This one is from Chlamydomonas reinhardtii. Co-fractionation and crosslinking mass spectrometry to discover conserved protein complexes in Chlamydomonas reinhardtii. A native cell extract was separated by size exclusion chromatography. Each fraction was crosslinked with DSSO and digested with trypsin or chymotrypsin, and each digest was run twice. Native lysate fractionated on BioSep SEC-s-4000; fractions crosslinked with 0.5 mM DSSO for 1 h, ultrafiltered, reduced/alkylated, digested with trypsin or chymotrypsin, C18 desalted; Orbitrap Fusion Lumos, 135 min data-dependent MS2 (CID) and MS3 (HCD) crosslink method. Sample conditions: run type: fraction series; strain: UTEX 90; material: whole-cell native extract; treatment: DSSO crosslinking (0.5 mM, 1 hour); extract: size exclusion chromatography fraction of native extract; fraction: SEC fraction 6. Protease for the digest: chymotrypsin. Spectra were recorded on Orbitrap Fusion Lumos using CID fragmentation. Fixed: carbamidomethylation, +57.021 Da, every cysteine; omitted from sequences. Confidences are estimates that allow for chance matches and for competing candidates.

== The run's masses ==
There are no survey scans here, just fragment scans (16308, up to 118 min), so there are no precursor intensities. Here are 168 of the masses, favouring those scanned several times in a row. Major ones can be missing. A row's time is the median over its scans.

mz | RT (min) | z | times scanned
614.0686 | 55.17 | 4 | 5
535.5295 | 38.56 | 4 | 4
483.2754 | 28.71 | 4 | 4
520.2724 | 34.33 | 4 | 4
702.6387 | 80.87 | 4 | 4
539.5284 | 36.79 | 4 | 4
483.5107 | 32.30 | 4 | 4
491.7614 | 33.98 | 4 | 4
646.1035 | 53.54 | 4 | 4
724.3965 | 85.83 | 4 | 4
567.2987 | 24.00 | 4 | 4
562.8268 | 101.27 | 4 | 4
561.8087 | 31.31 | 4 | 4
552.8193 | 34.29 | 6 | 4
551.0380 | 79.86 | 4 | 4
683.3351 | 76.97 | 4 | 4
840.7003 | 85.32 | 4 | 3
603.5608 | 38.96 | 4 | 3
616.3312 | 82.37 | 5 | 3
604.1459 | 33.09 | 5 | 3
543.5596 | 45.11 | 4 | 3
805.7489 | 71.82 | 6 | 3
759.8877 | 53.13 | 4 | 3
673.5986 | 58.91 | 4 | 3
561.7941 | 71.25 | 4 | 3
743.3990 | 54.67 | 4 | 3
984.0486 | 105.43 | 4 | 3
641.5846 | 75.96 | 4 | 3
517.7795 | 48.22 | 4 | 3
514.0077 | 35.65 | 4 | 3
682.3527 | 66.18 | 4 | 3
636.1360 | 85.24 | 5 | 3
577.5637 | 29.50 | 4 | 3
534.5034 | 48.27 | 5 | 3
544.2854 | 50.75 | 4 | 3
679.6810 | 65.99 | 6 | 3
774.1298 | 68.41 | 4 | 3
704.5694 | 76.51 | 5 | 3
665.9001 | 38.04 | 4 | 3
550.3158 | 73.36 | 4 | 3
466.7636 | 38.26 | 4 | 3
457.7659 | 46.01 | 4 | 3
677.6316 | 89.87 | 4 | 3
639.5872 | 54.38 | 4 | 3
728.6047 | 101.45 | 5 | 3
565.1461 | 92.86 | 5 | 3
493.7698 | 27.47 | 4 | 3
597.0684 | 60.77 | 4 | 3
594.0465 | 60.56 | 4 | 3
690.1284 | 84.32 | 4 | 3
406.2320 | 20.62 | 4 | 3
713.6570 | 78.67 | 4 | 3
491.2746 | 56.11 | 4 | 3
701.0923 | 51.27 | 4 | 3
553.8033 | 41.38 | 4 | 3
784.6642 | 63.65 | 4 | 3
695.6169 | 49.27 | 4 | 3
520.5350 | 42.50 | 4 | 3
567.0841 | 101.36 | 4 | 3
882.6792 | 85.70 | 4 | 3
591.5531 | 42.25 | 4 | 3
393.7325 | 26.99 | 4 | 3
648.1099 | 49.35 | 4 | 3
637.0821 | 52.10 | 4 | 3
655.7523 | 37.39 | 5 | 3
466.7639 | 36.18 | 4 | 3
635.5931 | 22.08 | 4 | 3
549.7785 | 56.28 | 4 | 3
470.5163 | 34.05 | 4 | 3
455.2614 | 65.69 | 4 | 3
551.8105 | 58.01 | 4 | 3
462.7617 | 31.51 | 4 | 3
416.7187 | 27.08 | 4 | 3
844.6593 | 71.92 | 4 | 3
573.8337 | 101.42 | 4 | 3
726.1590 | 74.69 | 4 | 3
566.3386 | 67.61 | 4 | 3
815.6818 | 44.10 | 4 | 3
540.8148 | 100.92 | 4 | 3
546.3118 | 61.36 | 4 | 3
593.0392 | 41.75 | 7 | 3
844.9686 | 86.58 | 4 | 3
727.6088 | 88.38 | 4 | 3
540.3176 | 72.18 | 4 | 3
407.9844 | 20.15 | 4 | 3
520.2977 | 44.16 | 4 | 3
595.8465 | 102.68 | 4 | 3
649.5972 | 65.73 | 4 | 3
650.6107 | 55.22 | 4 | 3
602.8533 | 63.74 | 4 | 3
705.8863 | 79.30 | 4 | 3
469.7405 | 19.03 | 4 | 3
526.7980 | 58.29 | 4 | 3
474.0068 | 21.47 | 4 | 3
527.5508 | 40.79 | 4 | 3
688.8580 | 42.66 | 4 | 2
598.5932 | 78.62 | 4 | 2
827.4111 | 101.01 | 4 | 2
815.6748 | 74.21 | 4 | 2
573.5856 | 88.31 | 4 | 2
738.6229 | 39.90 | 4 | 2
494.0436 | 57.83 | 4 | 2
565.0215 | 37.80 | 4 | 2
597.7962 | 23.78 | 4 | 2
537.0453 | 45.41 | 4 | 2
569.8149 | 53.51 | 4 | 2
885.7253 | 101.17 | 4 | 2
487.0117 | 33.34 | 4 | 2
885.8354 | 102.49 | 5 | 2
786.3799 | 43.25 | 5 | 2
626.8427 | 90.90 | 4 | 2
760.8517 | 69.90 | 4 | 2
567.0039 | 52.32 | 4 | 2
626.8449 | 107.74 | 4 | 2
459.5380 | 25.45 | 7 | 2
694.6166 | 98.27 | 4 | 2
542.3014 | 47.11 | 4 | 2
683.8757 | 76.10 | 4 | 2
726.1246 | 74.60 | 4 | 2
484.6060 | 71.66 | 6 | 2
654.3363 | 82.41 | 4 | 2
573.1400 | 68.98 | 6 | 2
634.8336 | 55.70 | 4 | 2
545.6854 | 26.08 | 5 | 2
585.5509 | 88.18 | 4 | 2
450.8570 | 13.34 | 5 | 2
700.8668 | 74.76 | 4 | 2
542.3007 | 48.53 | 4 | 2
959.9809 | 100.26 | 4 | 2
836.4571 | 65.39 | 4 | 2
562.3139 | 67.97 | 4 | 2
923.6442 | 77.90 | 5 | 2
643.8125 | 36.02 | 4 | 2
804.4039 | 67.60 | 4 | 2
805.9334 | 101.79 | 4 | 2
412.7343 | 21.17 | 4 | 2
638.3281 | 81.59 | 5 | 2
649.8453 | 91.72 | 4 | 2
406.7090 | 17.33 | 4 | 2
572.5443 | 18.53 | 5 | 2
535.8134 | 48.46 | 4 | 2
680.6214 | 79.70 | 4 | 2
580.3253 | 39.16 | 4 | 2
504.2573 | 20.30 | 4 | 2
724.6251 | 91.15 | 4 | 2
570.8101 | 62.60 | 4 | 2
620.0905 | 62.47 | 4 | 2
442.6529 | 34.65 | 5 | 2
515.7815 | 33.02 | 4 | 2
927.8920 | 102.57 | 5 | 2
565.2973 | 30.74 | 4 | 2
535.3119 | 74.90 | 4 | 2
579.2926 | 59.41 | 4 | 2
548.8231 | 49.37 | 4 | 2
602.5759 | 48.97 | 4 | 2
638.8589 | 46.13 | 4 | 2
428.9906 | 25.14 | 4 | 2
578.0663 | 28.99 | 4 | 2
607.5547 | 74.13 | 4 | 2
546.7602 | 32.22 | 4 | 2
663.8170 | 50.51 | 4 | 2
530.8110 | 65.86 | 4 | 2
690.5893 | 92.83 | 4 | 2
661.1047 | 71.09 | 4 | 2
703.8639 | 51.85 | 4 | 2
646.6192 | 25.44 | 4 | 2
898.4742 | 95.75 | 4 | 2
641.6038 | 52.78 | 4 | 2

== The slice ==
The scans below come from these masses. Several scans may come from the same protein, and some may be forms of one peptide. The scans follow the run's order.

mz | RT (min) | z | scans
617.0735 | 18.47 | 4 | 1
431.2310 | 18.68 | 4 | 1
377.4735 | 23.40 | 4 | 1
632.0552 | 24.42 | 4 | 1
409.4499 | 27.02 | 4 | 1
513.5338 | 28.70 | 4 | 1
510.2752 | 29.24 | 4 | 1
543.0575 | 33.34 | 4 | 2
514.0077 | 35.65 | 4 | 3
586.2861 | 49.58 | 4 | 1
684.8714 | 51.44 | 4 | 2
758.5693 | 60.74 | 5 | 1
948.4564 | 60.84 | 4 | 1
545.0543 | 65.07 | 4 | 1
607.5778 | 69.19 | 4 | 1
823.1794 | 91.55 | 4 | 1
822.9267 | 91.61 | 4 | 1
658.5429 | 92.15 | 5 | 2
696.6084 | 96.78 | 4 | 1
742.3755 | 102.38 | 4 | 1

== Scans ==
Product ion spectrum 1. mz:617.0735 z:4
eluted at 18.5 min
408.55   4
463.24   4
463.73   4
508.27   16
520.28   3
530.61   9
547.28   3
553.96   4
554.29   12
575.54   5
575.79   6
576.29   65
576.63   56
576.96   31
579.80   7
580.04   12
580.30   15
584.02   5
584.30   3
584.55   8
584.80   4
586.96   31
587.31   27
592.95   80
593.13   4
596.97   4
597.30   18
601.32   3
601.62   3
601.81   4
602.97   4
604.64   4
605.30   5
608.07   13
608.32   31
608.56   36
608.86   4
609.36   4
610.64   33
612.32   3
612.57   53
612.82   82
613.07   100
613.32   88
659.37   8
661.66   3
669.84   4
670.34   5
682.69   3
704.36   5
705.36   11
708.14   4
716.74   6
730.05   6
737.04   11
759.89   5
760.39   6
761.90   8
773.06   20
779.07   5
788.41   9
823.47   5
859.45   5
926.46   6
ID: QKVKEQSDLADRHAAEGAKAAEL
How sure: strong
Protein: Uncharacterized protein (CHLRE_02g119550v5, A0A2K3E3K1)
What each peak is: y12^3 = 408.55; b8-H2O^2 = 463.24; b8-NH3^2 = 463.73; y15^3 = 508.27; b9-NH3^2 = 520.28; b16^3 = 602.97; y12^2 = 612.32; precursor-H2O^4 = 612.57; precursor-NH3^4 = 612.82; precursor-NH3^4 M+1 = 613.07; precursor-NH3^4 M+2 = 613.32; y7 = 659.37; y13^2 = 669.84; y13^2 M+1 = 670.34; y14^2 = 705.36; y21^3 = 737.04; b13-NH3^2 = 759.89; b13-NH3^2 M+1 = 760.39; y15^2 = 761.90; y8 = 788.41; y9 = 859.45; b8-NH3 = 926.46

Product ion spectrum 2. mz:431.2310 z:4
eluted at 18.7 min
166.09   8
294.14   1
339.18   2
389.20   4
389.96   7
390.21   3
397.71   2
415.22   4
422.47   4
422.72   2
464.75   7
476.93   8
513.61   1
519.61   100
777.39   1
ID: KGTGGRNTGVSGRTVQF
How sure: strong
Protein: Pherophorin domain-containing protein (CHLRE_06g258800v5, A0A2K3DMI5)
What each peak is: y1 = 166.09; y2 = 294.14; b11^3 = 339.18; y7-NH3^2 = 389.20; y7^2 = 397.71; b9^2 = 415.22; b10^2 = 464.75; b15^3 = 476.93; b16^3 = 519.61; y7-NH3 = 777.39

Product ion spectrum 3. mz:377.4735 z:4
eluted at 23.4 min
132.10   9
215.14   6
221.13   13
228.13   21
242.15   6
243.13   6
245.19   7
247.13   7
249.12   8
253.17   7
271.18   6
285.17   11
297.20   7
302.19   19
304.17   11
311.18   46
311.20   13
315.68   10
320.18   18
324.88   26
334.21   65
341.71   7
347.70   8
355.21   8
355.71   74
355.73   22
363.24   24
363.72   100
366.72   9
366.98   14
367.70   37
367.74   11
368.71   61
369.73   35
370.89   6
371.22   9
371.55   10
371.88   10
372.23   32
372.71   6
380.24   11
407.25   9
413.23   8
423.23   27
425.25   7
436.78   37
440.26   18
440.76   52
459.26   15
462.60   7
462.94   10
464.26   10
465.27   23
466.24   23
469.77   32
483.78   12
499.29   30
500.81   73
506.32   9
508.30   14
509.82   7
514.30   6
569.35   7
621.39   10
ID: IRIGEAEPPRQKL
How sure: weak
Protein: Pherophorin domain-containing protein (CHLRE_06g258800v5, A0A2K3DMI5), if the peptide is right
What each peak is: y1 = 132.10; b2-NH3 = 253.17; b5^2 = 285.17; y6^2 = 369.73; y11^3 = 413.23; y7-H2O^2 = 425.25; b12^3 = 459.26; y12^3 = 465.27; y8^2 = 469.77

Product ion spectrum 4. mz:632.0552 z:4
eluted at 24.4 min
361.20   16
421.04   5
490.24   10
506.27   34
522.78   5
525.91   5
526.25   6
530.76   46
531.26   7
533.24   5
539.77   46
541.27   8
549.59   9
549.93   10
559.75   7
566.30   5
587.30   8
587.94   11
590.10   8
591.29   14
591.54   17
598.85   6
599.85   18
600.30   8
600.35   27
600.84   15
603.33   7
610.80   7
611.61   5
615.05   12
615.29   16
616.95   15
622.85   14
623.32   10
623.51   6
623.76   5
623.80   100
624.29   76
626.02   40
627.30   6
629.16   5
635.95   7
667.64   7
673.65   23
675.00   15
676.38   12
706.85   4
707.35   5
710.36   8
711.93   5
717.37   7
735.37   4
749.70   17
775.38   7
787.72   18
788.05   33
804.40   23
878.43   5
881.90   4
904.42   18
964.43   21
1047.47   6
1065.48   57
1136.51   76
ID: unidentified

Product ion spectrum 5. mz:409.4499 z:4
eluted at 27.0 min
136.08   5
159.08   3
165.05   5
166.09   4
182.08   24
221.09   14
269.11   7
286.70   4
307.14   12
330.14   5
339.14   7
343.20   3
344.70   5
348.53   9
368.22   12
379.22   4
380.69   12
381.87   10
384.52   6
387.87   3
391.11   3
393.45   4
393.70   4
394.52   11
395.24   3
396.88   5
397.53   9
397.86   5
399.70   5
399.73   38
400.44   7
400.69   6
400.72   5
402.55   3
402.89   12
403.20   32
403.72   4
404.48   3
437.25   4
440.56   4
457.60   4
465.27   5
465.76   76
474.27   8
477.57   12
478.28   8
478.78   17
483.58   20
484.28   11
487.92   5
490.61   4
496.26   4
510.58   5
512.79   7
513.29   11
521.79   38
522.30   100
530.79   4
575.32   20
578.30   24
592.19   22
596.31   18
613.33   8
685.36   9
ID: DAEM[Oxidation]ELGDADRKRL
How sure: strong
Protein: SAP domain-containing protein (CHLRE_15g635650v5, A0A0M5MUP5)
What each peak is: a2 = 159.08; y4^2 = 286.70; y9^3 = 348.53; precursor-CH4SO^4 = 393.45; precursor-CH4SO^4 M+1 = 393.70; y7^2 = 437.25; y11^3 = 440.56; y8^2 = 465.76; y12^3 = 483.58; y9-H2O^2 = 513.29; y9^2 = 522.30; b5 = 592.19

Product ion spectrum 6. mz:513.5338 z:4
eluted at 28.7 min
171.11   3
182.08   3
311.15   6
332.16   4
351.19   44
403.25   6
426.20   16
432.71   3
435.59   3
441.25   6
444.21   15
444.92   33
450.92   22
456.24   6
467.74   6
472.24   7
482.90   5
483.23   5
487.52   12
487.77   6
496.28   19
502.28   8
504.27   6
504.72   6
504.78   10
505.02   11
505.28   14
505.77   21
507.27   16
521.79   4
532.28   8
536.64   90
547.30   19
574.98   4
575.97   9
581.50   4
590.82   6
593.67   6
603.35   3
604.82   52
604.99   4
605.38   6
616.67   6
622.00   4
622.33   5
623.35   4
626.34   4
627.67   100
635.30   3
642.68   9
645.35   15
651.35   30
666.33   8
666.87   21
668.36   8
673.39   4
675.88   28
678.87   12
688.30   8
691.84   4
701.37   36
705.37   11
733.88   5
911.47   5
ID: VATGDVKLRQPGQPGPRQF
How sure: strong
Protein: Uncharacterized protein (CHLRE_03g164000v5, A8IFN3)
What each peak is: b2 = 171.11; y6^2 = 351.19; b5-H2O = 426.20; b5 = 444.21; b13^3 = 450.92; b15^3 = 502.28; y14^3 = 536.64; y4 = 547.30; y15^3 = 574.98; y17^3 = 627.67; y18^3 = 651.35; b13-H2O^2 = 666.87; b13^2 = 675.88; y6 = 701.37

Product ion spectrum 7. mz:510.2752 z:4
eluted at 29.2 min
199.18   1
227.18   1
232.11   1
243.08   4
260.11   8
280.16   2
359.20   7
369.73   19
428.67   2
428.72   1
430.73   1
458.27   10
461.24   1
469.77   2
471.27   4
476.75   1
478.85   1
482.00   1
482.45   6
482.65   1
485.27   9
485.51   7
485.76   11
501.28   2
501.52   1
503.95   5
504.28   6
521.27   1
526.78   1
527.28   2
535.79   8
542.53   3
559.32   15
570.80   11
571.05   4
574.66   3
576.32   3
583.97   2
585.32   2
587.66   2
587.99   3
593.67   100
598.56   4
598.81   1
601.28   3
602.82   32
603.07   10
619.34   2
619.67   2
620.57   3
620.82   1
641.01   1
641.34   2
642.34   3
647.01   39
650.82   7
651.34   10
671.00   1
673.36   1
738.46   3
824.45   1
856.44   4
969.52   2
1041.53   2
ID: VCGSQIRIGEAEPPRQKL
How sure: strong
Protein: Pherophorin domain-containing protein (CHLRE_06g258800v5, A0A2K3DMI5)
What each peak is: a2 = 232.11; b2 = 260.11; y6^2 = 369.73; y8^2 = 469.77; y17^4 = 485.51; y17^4 M+1 = 485.76; y15^3 = 574.66; y16^3 = 593.67; y17^3 = 647.01; b12^2 = 650.82; y6 = 738.46

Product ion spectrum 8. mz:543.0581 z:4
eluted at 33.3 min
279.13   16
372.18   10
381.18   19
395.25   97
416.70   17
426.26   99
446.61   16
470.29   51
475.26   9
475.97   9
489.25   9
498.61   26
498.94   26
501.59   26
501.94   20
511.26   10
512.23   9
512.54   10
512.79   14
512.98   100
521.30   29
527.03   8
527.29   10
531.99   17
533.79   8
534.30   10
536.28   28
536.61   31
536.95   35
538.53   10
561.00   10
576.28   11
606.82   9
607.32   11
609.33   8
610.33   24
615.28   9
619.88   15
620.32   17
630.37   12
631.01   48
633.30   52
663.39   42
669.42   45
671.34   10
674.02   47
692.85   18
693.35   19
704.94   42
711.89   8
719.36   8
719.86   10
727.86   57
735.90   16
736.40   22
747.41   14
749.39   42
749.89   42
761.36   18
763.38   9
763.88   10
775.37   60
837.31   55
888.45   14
ID: KLLRKNEALTAVAQGSAHVY
How sure: strong
Protein: Band 7 domain-containing protein (CHLRE_02g095080v5, A0A2K3E1N9)
What each peak is: y7-H2O^2 = 372.18; y7^2 = 381.18; y8^2 = 416.70; b12^3 = 446.61; b13^3 = 470.29; y4 = 489.25; b14^3 = 512.98; b15^3 = 531.99; b16^3 = 561.00; y5 = 576.28; y6-H2O = 615.28; b11^2 = 619.88; b18^3 = 630.37; y6 = 633.30; b19^3 = 663.39; b12^2 = 669.42; b13^2 = 704.94; y7 = 761.36

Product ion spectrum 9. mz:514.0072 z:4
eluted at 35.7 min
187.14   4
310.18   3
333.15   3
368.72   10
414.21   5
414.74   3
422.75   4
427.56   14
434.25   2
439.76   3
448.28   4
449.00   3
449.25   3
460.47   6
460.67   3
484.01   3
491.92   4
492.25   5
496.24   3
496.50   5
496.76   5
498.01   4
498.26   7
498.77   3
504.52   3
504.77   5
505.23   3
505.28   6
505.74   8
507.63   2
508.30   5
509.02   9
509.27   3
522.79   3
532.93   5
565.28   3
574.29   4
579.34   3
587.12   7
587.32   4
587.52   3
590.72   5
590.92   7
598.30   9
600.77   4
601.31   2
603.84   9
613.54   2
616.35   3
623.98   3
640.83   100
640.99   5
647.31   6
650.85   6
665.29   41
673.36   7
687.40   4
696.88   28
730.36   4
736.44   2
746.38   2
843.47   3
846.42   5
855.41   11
ID: LM[Oxidation]VPHGEGGDAEARRSELL
How sure: moderate
Protein: SAP domain-containing protein (CHLRE_15g635650v5, A0A0M5MUP5), if the peptide is right
What each peak is: y7^2 = 422.75; precursor-CH4SO^4 = 498.01; precursor-CH4SO^4 M+1 = 498.26; y9^2 = 522.79; y15^3 = 532.93; y16^3 = 565.28; y17^3 = 598.30; y18^3 = 647.31; y14^2 = 730.36

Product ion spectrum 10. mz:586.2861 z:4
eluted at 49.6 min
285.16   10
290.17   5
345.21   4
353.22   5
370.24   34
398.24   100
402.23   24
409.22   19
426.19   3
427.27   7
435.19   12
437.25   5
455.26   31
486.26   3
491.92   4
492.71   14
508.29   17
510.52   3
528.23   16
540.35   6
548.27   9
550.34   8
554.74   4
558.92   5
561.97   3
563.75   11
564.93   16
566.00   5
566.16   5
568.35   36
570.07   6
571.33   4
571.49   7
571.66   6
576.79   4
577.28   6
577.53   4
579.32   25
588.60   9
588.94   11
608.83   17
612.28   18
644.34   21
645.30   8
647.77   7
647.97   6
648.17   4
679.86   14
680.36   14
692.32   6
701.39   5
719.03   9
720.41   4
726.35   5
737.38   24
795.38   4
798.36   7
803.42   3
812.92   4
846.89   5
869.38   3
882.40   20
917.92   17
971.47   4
ID: TAHM[Oxidation]DSPLDAATRPDPAAVSRF
How sure: very strong
Protein: SAP domain-containing protein (CHLRE_15g635650v5, A0A0M5MUP5)
What each peak is: y5^2 = 290.17; y3 = 409.22; b8-H2O^2 = 426.19; b8^2 = 435.19; y14^3 = 491.92; b9^2 = 492.71; y4 = 508.29; b10^2 = 528.23; b11-H2O^2 = 554.74; y16^3 = 561.97; b11^2 = 563.75; b16^3 = 564.93; y5 = 579.32; b17^3 = 588.60; b17^3 M+1 = 588.94; y11^2 = 608.83; b18^3 = 612.28; y12^2 = 644.34; y13^2 = 679.86; y13^2 M+1 = 680.36; b13^2 = 692.32; b21^3 = 726.35; y14^2 = 737.38; b15^2 = 798.36; b16^2 = 846.89; b8 = 869.38; b17^2 = 882.40; b18^2 = 917.92

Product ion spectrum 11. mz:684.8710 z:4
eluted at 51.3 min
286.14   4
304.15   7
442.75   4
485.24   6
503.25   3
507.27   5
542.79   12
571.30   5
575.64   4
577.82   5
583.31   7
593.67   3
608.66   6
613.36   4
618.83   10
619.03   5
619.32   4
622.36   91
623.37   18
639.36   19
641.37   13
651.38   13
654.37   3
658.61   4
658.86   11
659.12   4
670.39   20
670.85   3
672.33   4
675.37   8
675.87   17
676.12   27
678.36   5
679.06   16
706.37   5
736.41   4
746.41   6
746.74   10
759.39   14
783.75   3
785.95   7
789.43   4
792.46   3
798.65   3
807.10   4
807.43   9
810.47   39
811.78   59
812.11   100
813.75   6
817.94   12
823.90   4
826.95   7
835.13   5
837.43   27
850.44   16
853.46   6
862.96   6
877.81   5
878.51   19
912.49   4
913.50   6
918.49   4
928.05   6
ID: RNTLVASAAEAGGAAAGAGKVGEKVPVPTS
How sure: strong
Protein: Uncharacterized protein (CHLRE_36g759747v5, A0A2K3CMW5)
What each peak is: y3-H2O = 286.14; y3 = 304.15; b9^2 = 442.75; b10^2 = 507.27; b11^2 = 542.79; b12^2 = 571.30; b20^3 = 575.64; b21^3 = 608.66; y14-H2O^2 = 654.37; b15^2 = 670.85; b16^2 = 706.37; b25^3 = 746.41; b25^3 M+1 = 746.74; y18-H2O^2 = 789.43; b27^3 = 811.78; b27^3 M+1 = 812.11; y19-H2O^2 = 817.94; y19^2 = 826.95; y20-H2O^2 = 853.46; b20^2 = 862.96; b29^3 = 877.81; b21^2 = 912.49; y9 = 913.50

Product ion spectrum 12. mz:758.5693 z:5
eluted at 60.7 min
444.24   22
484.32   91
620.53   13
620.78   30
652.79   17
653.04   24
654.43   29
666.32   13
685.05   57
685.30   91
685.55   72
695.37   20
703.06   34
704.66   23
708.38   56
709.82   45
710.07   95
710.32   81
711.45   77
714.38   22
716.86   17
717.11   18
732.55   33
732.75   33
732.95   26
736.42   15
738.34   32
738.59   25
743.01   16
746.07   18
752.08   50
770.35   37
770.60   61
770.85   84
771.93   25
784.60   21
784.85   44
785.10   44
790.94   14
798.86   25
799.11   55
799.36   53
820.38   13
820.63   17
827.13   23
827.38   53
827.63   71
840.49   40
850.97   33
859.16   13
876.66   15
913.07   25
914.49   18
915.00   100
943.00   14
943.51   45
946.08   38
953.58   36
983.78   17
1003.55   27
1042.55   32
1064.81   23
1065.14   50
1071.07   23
ID: RAEAERSGRGAGGAGEAGGLADDDHDEEVLEGGLPVRL
How sure: strong
Protein: SAP domain-containing protein (CHLRE_15g635650v5, A0A0M5MUP5)
What each peak is: y4 = 484.32; y6 = 654.43; b22^3 = 666.32; b23^3 = 704.66; y7 = 711.45; b24^3 = 743.01; y8 = 840.49; b28^3 = 913.07; b29^3 = 946.08; y9 = 953.58; b30^3 = 983.78; b33^3 = 1064.81; b33^3 M+1 = 1065.14

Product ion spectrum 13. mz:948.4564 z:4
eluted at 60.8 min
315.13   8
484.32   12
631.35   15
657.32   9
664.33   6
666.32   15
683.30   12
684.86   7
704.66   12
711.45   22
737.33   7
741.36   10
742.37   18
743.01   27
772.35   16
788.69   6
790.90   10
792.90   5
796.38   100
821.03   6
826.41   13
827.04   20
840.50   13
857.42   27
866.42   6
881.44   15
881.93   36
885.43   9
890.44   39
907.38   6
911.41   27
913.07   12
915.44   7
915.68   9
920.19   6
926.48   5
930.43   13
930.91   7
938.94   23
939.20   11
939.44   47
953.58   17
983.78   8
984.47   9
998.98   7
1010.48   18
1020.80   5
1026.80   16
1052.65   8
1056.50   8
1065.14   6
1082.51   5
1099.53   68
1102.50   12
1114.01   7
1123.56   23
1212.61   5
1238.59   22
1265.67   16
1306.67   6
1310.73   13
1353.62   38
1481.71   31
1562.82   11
ID: RAEAERSGRGAGGAGEAGGLADDDHDEEVLEGGLPVRL isolated at M+2
How sure: strong
Protein: SAP domain-containing protein (CHLRE_15g635650v5, A0A0M5MUP5)
What each peak is: internal GAGE = 315.13; y4 = 484.32; b22^3 = 666.32; b23^3 = 704.66; y7 = 711.45; b24^3 = 743.01; b25^3 = 788.69; b26^3 = 827.04; y8 = 840.50; b8 = 857.42; b28^3 = 913.07; y9 = 953.58; b30^3 = 983.78; b22^2 = 998.98; b31^3 = 1026.80; y10 = 1052.65; b23^2 = 1056.50; b34^3 = 1102.50; b24^2 = 1114.01; b11-H2O = 1123.56; b13-NH3 = 1238.59; y12 = 1310.73; y14 = 1562.82

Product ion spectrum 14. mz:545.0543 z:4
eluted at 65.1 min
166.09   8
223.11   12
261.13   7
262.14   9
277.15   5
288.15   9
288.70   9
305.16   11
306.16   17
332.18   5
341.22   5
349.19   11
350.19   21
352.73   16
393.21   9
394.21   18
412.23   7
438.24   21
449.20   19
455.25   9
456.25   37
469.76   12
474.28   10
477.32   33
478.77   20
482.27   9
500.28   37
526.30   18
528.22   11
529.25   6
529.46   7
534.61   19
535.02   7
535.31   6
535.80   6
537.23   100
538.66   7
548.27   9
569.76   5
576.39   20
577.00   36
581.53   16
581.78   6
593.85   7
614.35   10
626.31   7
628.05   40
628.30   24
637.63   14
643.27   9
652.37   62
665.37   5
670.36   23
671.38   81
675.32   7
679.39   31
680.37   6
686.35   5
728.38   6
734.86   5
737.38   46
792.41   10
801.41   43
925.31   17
ID: HLIIVQDGDPTKKIAVPEGF
How sure: strong
Protein: UDP-arabinopyranose mutase (EZY11, A2PZC2)
What each peak is: y1 = 166.09; y2 = 223.11; b5^2 = 288.70; internal IVQ = 341.22; b6^2 = 352.73; y4 = 449.20; b4 = 477.32; y15^3 = 534.61; y5 = 548.27; b5 = 576.39; b16^3 = 577.00; y11^2 = 593.85; b18^3 = 652.37; b19^3 = 671.38; y14-H2O^2 = 728.38; y14^2 = 737.38; y15-H2O^2 = 792.41; y15^2 = 801.41

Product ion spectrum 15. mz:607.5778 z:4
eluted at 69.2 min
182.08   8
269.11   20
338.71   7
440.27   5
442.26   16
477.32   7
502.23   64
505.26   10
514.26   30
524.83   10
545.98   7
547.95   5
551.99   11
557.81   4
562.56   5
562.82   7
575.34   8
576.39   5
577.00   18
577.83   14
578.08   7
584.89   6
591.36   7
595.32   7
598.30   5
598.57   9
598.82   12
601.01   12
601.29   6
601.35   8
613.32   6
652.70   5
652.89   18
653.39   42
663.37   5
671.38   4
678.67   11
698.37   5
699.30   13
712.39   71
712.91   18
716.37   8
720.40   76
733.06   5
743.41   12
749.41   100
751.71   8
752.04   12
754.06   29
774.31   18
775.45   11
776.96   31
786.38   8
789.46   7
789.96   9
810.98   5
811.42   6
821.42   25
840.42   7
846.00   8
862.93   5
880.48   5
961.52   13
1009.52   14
Relative to scan 14, the neutral mass is about 250.09 Da heavier. Shared peaks include scan 14's b4, b5, b16^3 and b19^3. Moved by the same mass: scan 14's y4 to 699.30 (y6 here).
ID: HLIIVQDGDPTKKIAVPEGFSY
How sure: strong
Protein: UDP-arabinopyranose mutase (EZY11, A2PZC2)
What each peak is: y1 = 182.08; y2 = 269.11; b4 = 477.32; b5 = 576.39; b16^3 = 577.00; b11^2 = 595.32; b19^3 = 671.38; y6 = 699.30; b20^3 = 720.40; b21^3 = 749.41

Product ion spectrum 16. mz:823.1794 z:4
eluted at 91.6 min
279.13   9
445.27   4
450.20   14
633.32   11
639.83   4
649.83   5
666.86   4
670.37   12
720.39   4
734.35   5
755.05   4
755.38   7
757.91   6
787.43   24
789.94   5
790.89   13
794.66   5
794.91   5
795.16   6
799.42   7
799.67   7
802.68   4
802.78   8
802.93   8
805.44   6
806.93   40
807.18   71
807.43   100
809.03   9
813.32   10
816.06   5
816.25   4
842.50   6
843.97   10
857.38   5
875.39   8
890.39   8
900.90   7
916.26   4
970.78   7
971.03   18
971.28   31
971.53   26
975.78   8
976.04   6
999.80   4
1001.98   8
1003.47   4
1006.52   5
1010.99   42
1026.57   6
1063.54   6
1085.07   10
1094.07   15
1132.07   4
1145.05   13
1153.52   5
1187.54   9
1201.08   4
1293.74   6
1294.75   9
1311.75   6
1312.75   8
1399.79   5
ID: RITVAAQQSAHDAVM[Oxidation]DFILSGGDFVRQARL isolated at M+1
How sure: weak
Protein: Pherophorin domain-containing protein (CHLRE_06g258800v5, A0A2K3DMI5), if the peptide is right
What each peak is: y7^2 = 445.27; b12^2 = 639.83; y20^3 = 755.05; y20^3 M+1 = 755.38; y14^2 = 789.94; precursor-CH4SO^4 = 806.93; precursor-CH4SO^4 M+1 = 807.18; precursor-CH4SO^4 M+2 = 807.43; b10 = 1026.57; y19^2 = 1063.54; y20^2 = 1132.07

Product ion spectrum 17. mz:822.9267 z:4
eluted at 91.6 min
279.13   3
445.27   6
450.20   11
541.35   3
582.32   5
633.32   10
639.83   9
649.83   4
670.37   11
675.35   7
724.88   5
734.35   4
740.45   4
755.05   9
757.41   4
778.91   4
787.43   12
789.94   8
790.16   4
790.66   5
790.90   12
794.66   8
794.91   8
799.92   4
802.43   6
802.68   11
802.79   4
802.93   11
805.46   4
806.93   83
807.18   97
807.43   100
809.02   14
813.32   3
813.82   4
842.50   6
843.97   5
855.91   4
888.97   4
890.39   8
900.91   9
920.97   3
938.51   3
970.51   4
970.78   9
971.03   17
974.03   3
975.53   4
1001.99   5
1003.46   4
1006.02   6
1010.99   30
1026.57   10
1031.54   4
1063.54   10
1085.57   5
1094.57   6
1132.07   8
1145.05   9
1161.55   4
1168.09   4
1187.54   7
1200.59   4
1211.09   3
ID: RITVAAQQSAHDAVM[Oxidation]DFILSGGDFVRQARL
How sure: strong
Protein: Pherophorin domain-containing protein (CHLRE_06g258800v5, A0A2K3DMI5)
What each peak is: y7^2 = 445.27; b5 = 541.35; b11^2 = 582.32; b12^2 = 639.83; b13^2 = 675.35; b14^2 = 724.88; b7 = 740.45; y20^3 = 755.05; y14^2 = 789.94; precursor-CH4SO^4 = 806.93; precursor-CH4SO^4 M+1 = 807.18; precursor-CH4SO^4 M+2 = 807.43; b16^2 = 855.91; y16-CH4SO^2 = 888.97; y16^2 = 920.97; b9-NH3 = 938.51; y17^2 = 970.51; y18-CH4SO^2 = 974.03; y18^2 = 1006.02; b10 = 1026.57; y19-CH4SO^2 = 1031.54; y19^2 = 1063.54; y20^2 = 1132.07; b23^2 = 1200.59; y22^2 = 1211.09

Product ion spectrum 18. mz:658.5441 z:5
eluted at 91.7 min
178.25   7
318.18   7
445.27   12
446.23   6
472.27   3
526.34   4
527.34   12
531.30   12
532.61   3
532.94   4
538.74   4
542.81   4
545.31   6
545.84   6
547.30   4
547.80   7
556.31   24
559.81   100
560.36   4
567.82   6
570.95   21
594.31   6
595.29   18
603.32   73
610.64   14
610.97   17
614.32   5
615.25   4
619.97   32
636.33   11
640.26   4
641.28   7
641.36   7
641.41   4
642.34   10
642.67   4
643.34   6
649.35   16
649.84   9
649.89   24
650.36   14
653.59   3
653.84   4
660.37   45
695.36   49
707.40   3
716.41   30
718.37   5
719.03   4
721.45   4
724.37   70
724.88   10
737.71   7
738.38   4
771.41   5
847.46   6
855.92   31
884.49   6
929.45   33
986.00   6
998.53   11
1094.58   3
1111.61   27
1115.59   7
Same neutral mass as scan 17, at another charge and at about the same time. Shared peaks include that scan's b14^2, b16^2 and y7^2.
ID: RITVAAQQSAHDAVM[Oxidation]DFILSGGDFVRQARL
How sure: strong
Protein: Pherophorin domain-containing protein (CHLRE_06g258800v5, A0A2K3DMI5)
What each peak is: y7^2 = 445.27; y9^2 = 531.30; b15^3 = 532.61; b15^3 M+1 = 532.94; y10^2 = 559.81; b16^3 = 570.95; y11-H2O^2 = 594.31; y11^2 = 603.32; y16^3 = 614.32; b17^3 = 619.97; b19^3 = 695.36; y13-H2O^2 = 707.40; y13^2 = 716.41; b20^3 = 724.37; b14^2 = 724.88; y15^2 = 847.46; b16^2 = 855.92; b17^2 = 929.45; b18^2 = 986.00

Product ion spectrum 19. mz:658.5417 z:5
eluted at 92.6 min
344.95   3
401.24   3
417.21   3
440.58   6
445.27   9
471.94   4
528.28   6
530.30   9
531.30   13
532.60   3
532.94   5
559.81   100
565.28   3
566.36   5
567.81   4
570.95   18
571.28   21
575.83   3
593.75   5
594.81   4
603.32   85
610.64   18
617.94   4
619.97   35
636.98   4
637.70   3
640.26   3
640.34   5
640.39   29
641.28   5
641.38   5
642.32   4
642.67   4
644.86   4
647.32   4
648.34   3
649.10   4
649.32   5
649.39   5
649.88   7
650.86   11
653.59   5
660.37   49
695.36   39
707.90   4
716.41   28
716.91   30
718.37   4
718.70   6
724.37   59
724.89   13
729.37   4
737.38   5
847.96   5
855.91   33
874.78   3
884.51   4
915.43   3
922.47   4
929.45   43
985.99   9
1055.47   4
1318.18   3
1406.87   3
Same neutral mass as scan 17, at another charge. The peaks in common include that scan's b14^2, b16^2 and y7^2.
ID: RITVAAQQSAHDAVM[Oxidation]DFILSGGDFVRQARL
How sure: strong
Protein: Pherophorin domain-containing protein (CHLRE_06g258800v5, A0A2K3DMI5)
What each peak is: y7^2 = 445.27; y9^2 = 531.30; b15^3 = 532.60; b15^3 M+1 = 532.94; y10^2 = 559.81; b16^3 = 570.95; b16^3 M+1 = 571.28; y11-NH3^2 = 594.81; y11^2 = 603.32; b17^3 = 619.97; y12-H2O^2 = 650.86; b19^3 = 695.36; y13^2 = 716.41; y13^2 M+1 = 716.91; b20^3 = 724.37; b14^2 = 724.89; b16^2 = 855.91; b17^2 = 929.45; b18^2 = 985.99

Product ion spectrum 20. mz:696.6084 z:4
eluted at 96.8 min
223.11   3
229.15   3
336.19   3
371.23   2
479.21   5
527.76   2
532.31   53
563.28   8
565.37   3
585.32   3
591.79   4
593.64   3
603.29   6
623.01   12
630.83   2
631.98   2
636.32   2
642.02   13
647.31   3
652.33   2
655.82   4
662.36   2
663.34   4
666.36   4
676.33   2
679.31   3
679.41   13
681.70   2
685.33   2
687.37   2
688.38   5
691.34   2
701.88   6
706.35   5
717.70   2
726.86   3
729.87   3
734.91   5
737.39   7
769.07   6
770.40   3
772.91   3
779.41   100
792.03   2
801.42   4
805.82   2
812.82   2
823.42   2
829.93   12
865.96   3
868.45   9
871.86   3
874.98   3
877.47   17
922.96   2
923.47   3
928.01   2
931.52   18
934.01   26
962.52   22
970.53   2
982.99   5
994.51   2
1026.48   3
ID: SLDPRDLAADAGGAAAAVRDAIARPEAY
How sure: very strong
Protein: Glutathione synthetase (CHLRE_17g708800v5, A0A2K3CPI0)
What each peak is: y4 = 479.21; b10^2 = 527.76; b11^2 = 563.28; b12^2 = 591.79; b19^3 = 593.64; b20^3 = 631.98; b14^2 = 655.82; y12^2 = 666.36; b15^2 = 691.34; y13^2 = 701.88; y6 = 706.35; b16^2 = 726.86; y14^2 = 737.39; b24^3 = 769.07; y15^2 = 772.91; b7-H2O = 779.41; y16^2 = 801.42; y25^3 = 823.42; y17^2 = 829.93; b8 = 868.45; y19^2 = 922.96; y19^2 M+1 = 923.47; b21^2 = 982.99

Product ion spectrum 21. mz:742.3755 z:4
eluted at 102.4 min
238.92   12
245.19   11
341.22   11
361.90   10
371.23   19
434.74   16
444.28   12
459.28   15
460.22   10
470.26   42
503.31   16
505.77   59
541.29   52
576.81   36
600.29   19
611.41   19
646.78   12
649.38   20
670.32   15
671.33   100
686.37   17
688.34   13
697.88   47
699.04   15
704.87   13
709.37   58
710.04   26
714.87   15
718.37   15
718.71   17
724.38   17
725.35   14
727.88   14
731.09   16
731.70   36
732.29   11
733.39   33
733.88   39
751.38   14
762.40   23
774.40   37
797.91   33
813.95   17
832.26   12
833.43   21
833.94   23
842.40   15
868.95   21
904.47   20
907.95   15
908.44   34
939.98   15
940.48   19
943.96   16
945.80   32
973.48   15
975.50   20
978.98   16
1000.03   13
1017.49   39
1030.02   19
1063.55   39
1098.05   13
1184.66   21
ID: AARAAEVGAAAAAAELEAAAAAAGDAGADSAQLL
How sure: strong
Protein: SAP domain-containing protein (CHLRE_15g635650v5, A0A0M5MUP5)
What each peak is: y2 = 245.19; b10^2 = 434.74; y4 = 444.28; b11^2 = 470.26; b12^2 = 505.77; b13^2 = 541.29; b14^2 = 576.81; b16^2 = 697.88; b8-NH3 = 709.37; b17^2 = 762.40; y8 = 774.40; b18^2 = 797.91; b19^2 = 833.43; b19^2 M+1 = 833.94; b20^2 = 868.95; b21^2 = 904.47; b22^2 = 939.98; b22^2 M+1 = 940.48; b23^2 = 975.50; y11 = 1017.49; b13-H2O = 1063.55

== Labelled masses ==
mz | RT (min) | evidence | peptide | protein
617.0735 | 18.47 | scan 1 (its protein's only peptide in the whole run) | QKVKEQSDLADRHAAEGAKAAEL | Uncharacterized protein (A0A2K3E3K1) (rests on one peptide)
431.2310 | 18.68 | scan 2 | KGTGGRNTGVSGRTVQF | Pherophorin domain-containing protein (A0A2K3DMI5)
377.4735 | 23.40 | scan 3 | IRIGEAEPPRQKL (uncertain) | Pherophorin domain-containing protein (A0A2K3DMI5), if the peptide is right
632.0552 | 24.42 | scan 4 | unknown | -
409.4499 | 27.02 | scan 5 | DAEM[Oxidation]ELGDADRKRL | SAP domain-containing protein (A0A0M5MUP5)
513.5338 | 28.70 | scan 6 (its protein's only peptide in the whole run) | VATGDVKLRQPGQPGPRQF | Uncharacterized protein (A8IFN3) (rests on one peptide)
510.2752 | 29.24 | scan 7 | VCGSQIRIGEAEPPRQKL | Pherophorin domain-containing protein (A0A2K3DMI5)
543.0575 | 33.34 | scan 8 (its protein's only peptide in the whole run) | KLLRKNEALTAVAQGSAHVY | Band 7 domain-containing protein (A0A2K3E1N9) (rests on one peptide)
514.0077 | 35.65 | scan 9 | LM[Oxidation]VPHGEGGDAEARRSELL (uncertain) | SAP domain-containing protein (A0A0M5MUP5), if the peptide is right
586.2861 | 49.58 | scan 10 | TAHM[Oxidation]DSPLDAATRPDPAAVSRF | SAP domain-containing protein (A0A0M5MUP5)
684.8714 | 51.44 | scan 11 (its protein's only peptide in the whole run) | RNTLVASAAEAGGAAAGAGKVGEKVPVPTS | Uncharacterized protein (A0A2K3CMW5) (rests on one peptide)
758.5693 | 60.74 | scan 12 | RAEAERSGRGAGGAGEAGGLADDDHDEEVLEGGLPVRL | SAP domain-containing protein (A0A0M5MUP5)
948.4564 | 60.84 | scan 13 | RAEAERSGRGAGGAGEAGGLADDDHDEEVLEGGLPVRL isolated at M+2 | SAP domain-containing protein (A0A0M5MUP5)
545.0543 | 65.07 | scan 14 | HLIIVQDGDPTKKIAVPEGF | EZY11
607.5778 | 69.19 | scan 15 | HLIIVQDGDPTKKIAVPEGFSY | EZY11
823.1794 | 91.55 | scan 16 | RITVAAQQSAHDAVM[Oxidation]DFILSGGDFVRQARL isolated at M+1 (uncertain) | Pherophorin domain-containing protein (A0A2K3DMI5), if the peptide is right
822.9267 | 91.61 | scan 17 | RITVAAQQSAHDAVM[Oxidation]DFILSGGDFVRQARL | Pherophorin domain-containing protein (A0A2K3DMI5)
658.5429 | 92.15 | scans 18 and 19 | RITVAAQQSAHDAVM[Oxidation]DFILSGGDFVRQARL | Pherophorin domain-containing protein (A0A2K3DMI5)
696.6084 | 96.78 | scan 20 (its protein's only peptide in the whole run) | SLDPRDLAADAGGAAAAVRDAIARPEAY | Glutathione synthetase (A0A2K3CPI0) (rests on one peptide)
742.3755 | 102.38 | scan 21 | AARAAEVGAAAAAAELEAAAAAAGDAGADSAQLL | SAP domain-containing protein (A0A0M5MUP5)

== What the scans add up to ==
- Scans 2, 7, 17, 18 and 19: 3 peptides of Pherophorin domain-containing protein (CHLRE_06g258800v5, A0A2K3DMI5). These scans cover residues 1112-1128 and 1174-1221 of its 1259 residues. Scans 3 and 16 may belong here too.
- Scans 5, 10, 12, 13 and 21: 4 peptides of SAP domain-containing protein (CHLRE_15g635650v5, A0A0M5MUP5). These scans cover residues 303-316, 550-587 and 655-710 of its 2794 residues. Scan 9 may belong here too.
- Scans 14 and 15: 2 peptides of UDP-arabinopyranose mutase (EZY11, A2PZC2). These scans cover residues 33-54 of its 344 residues.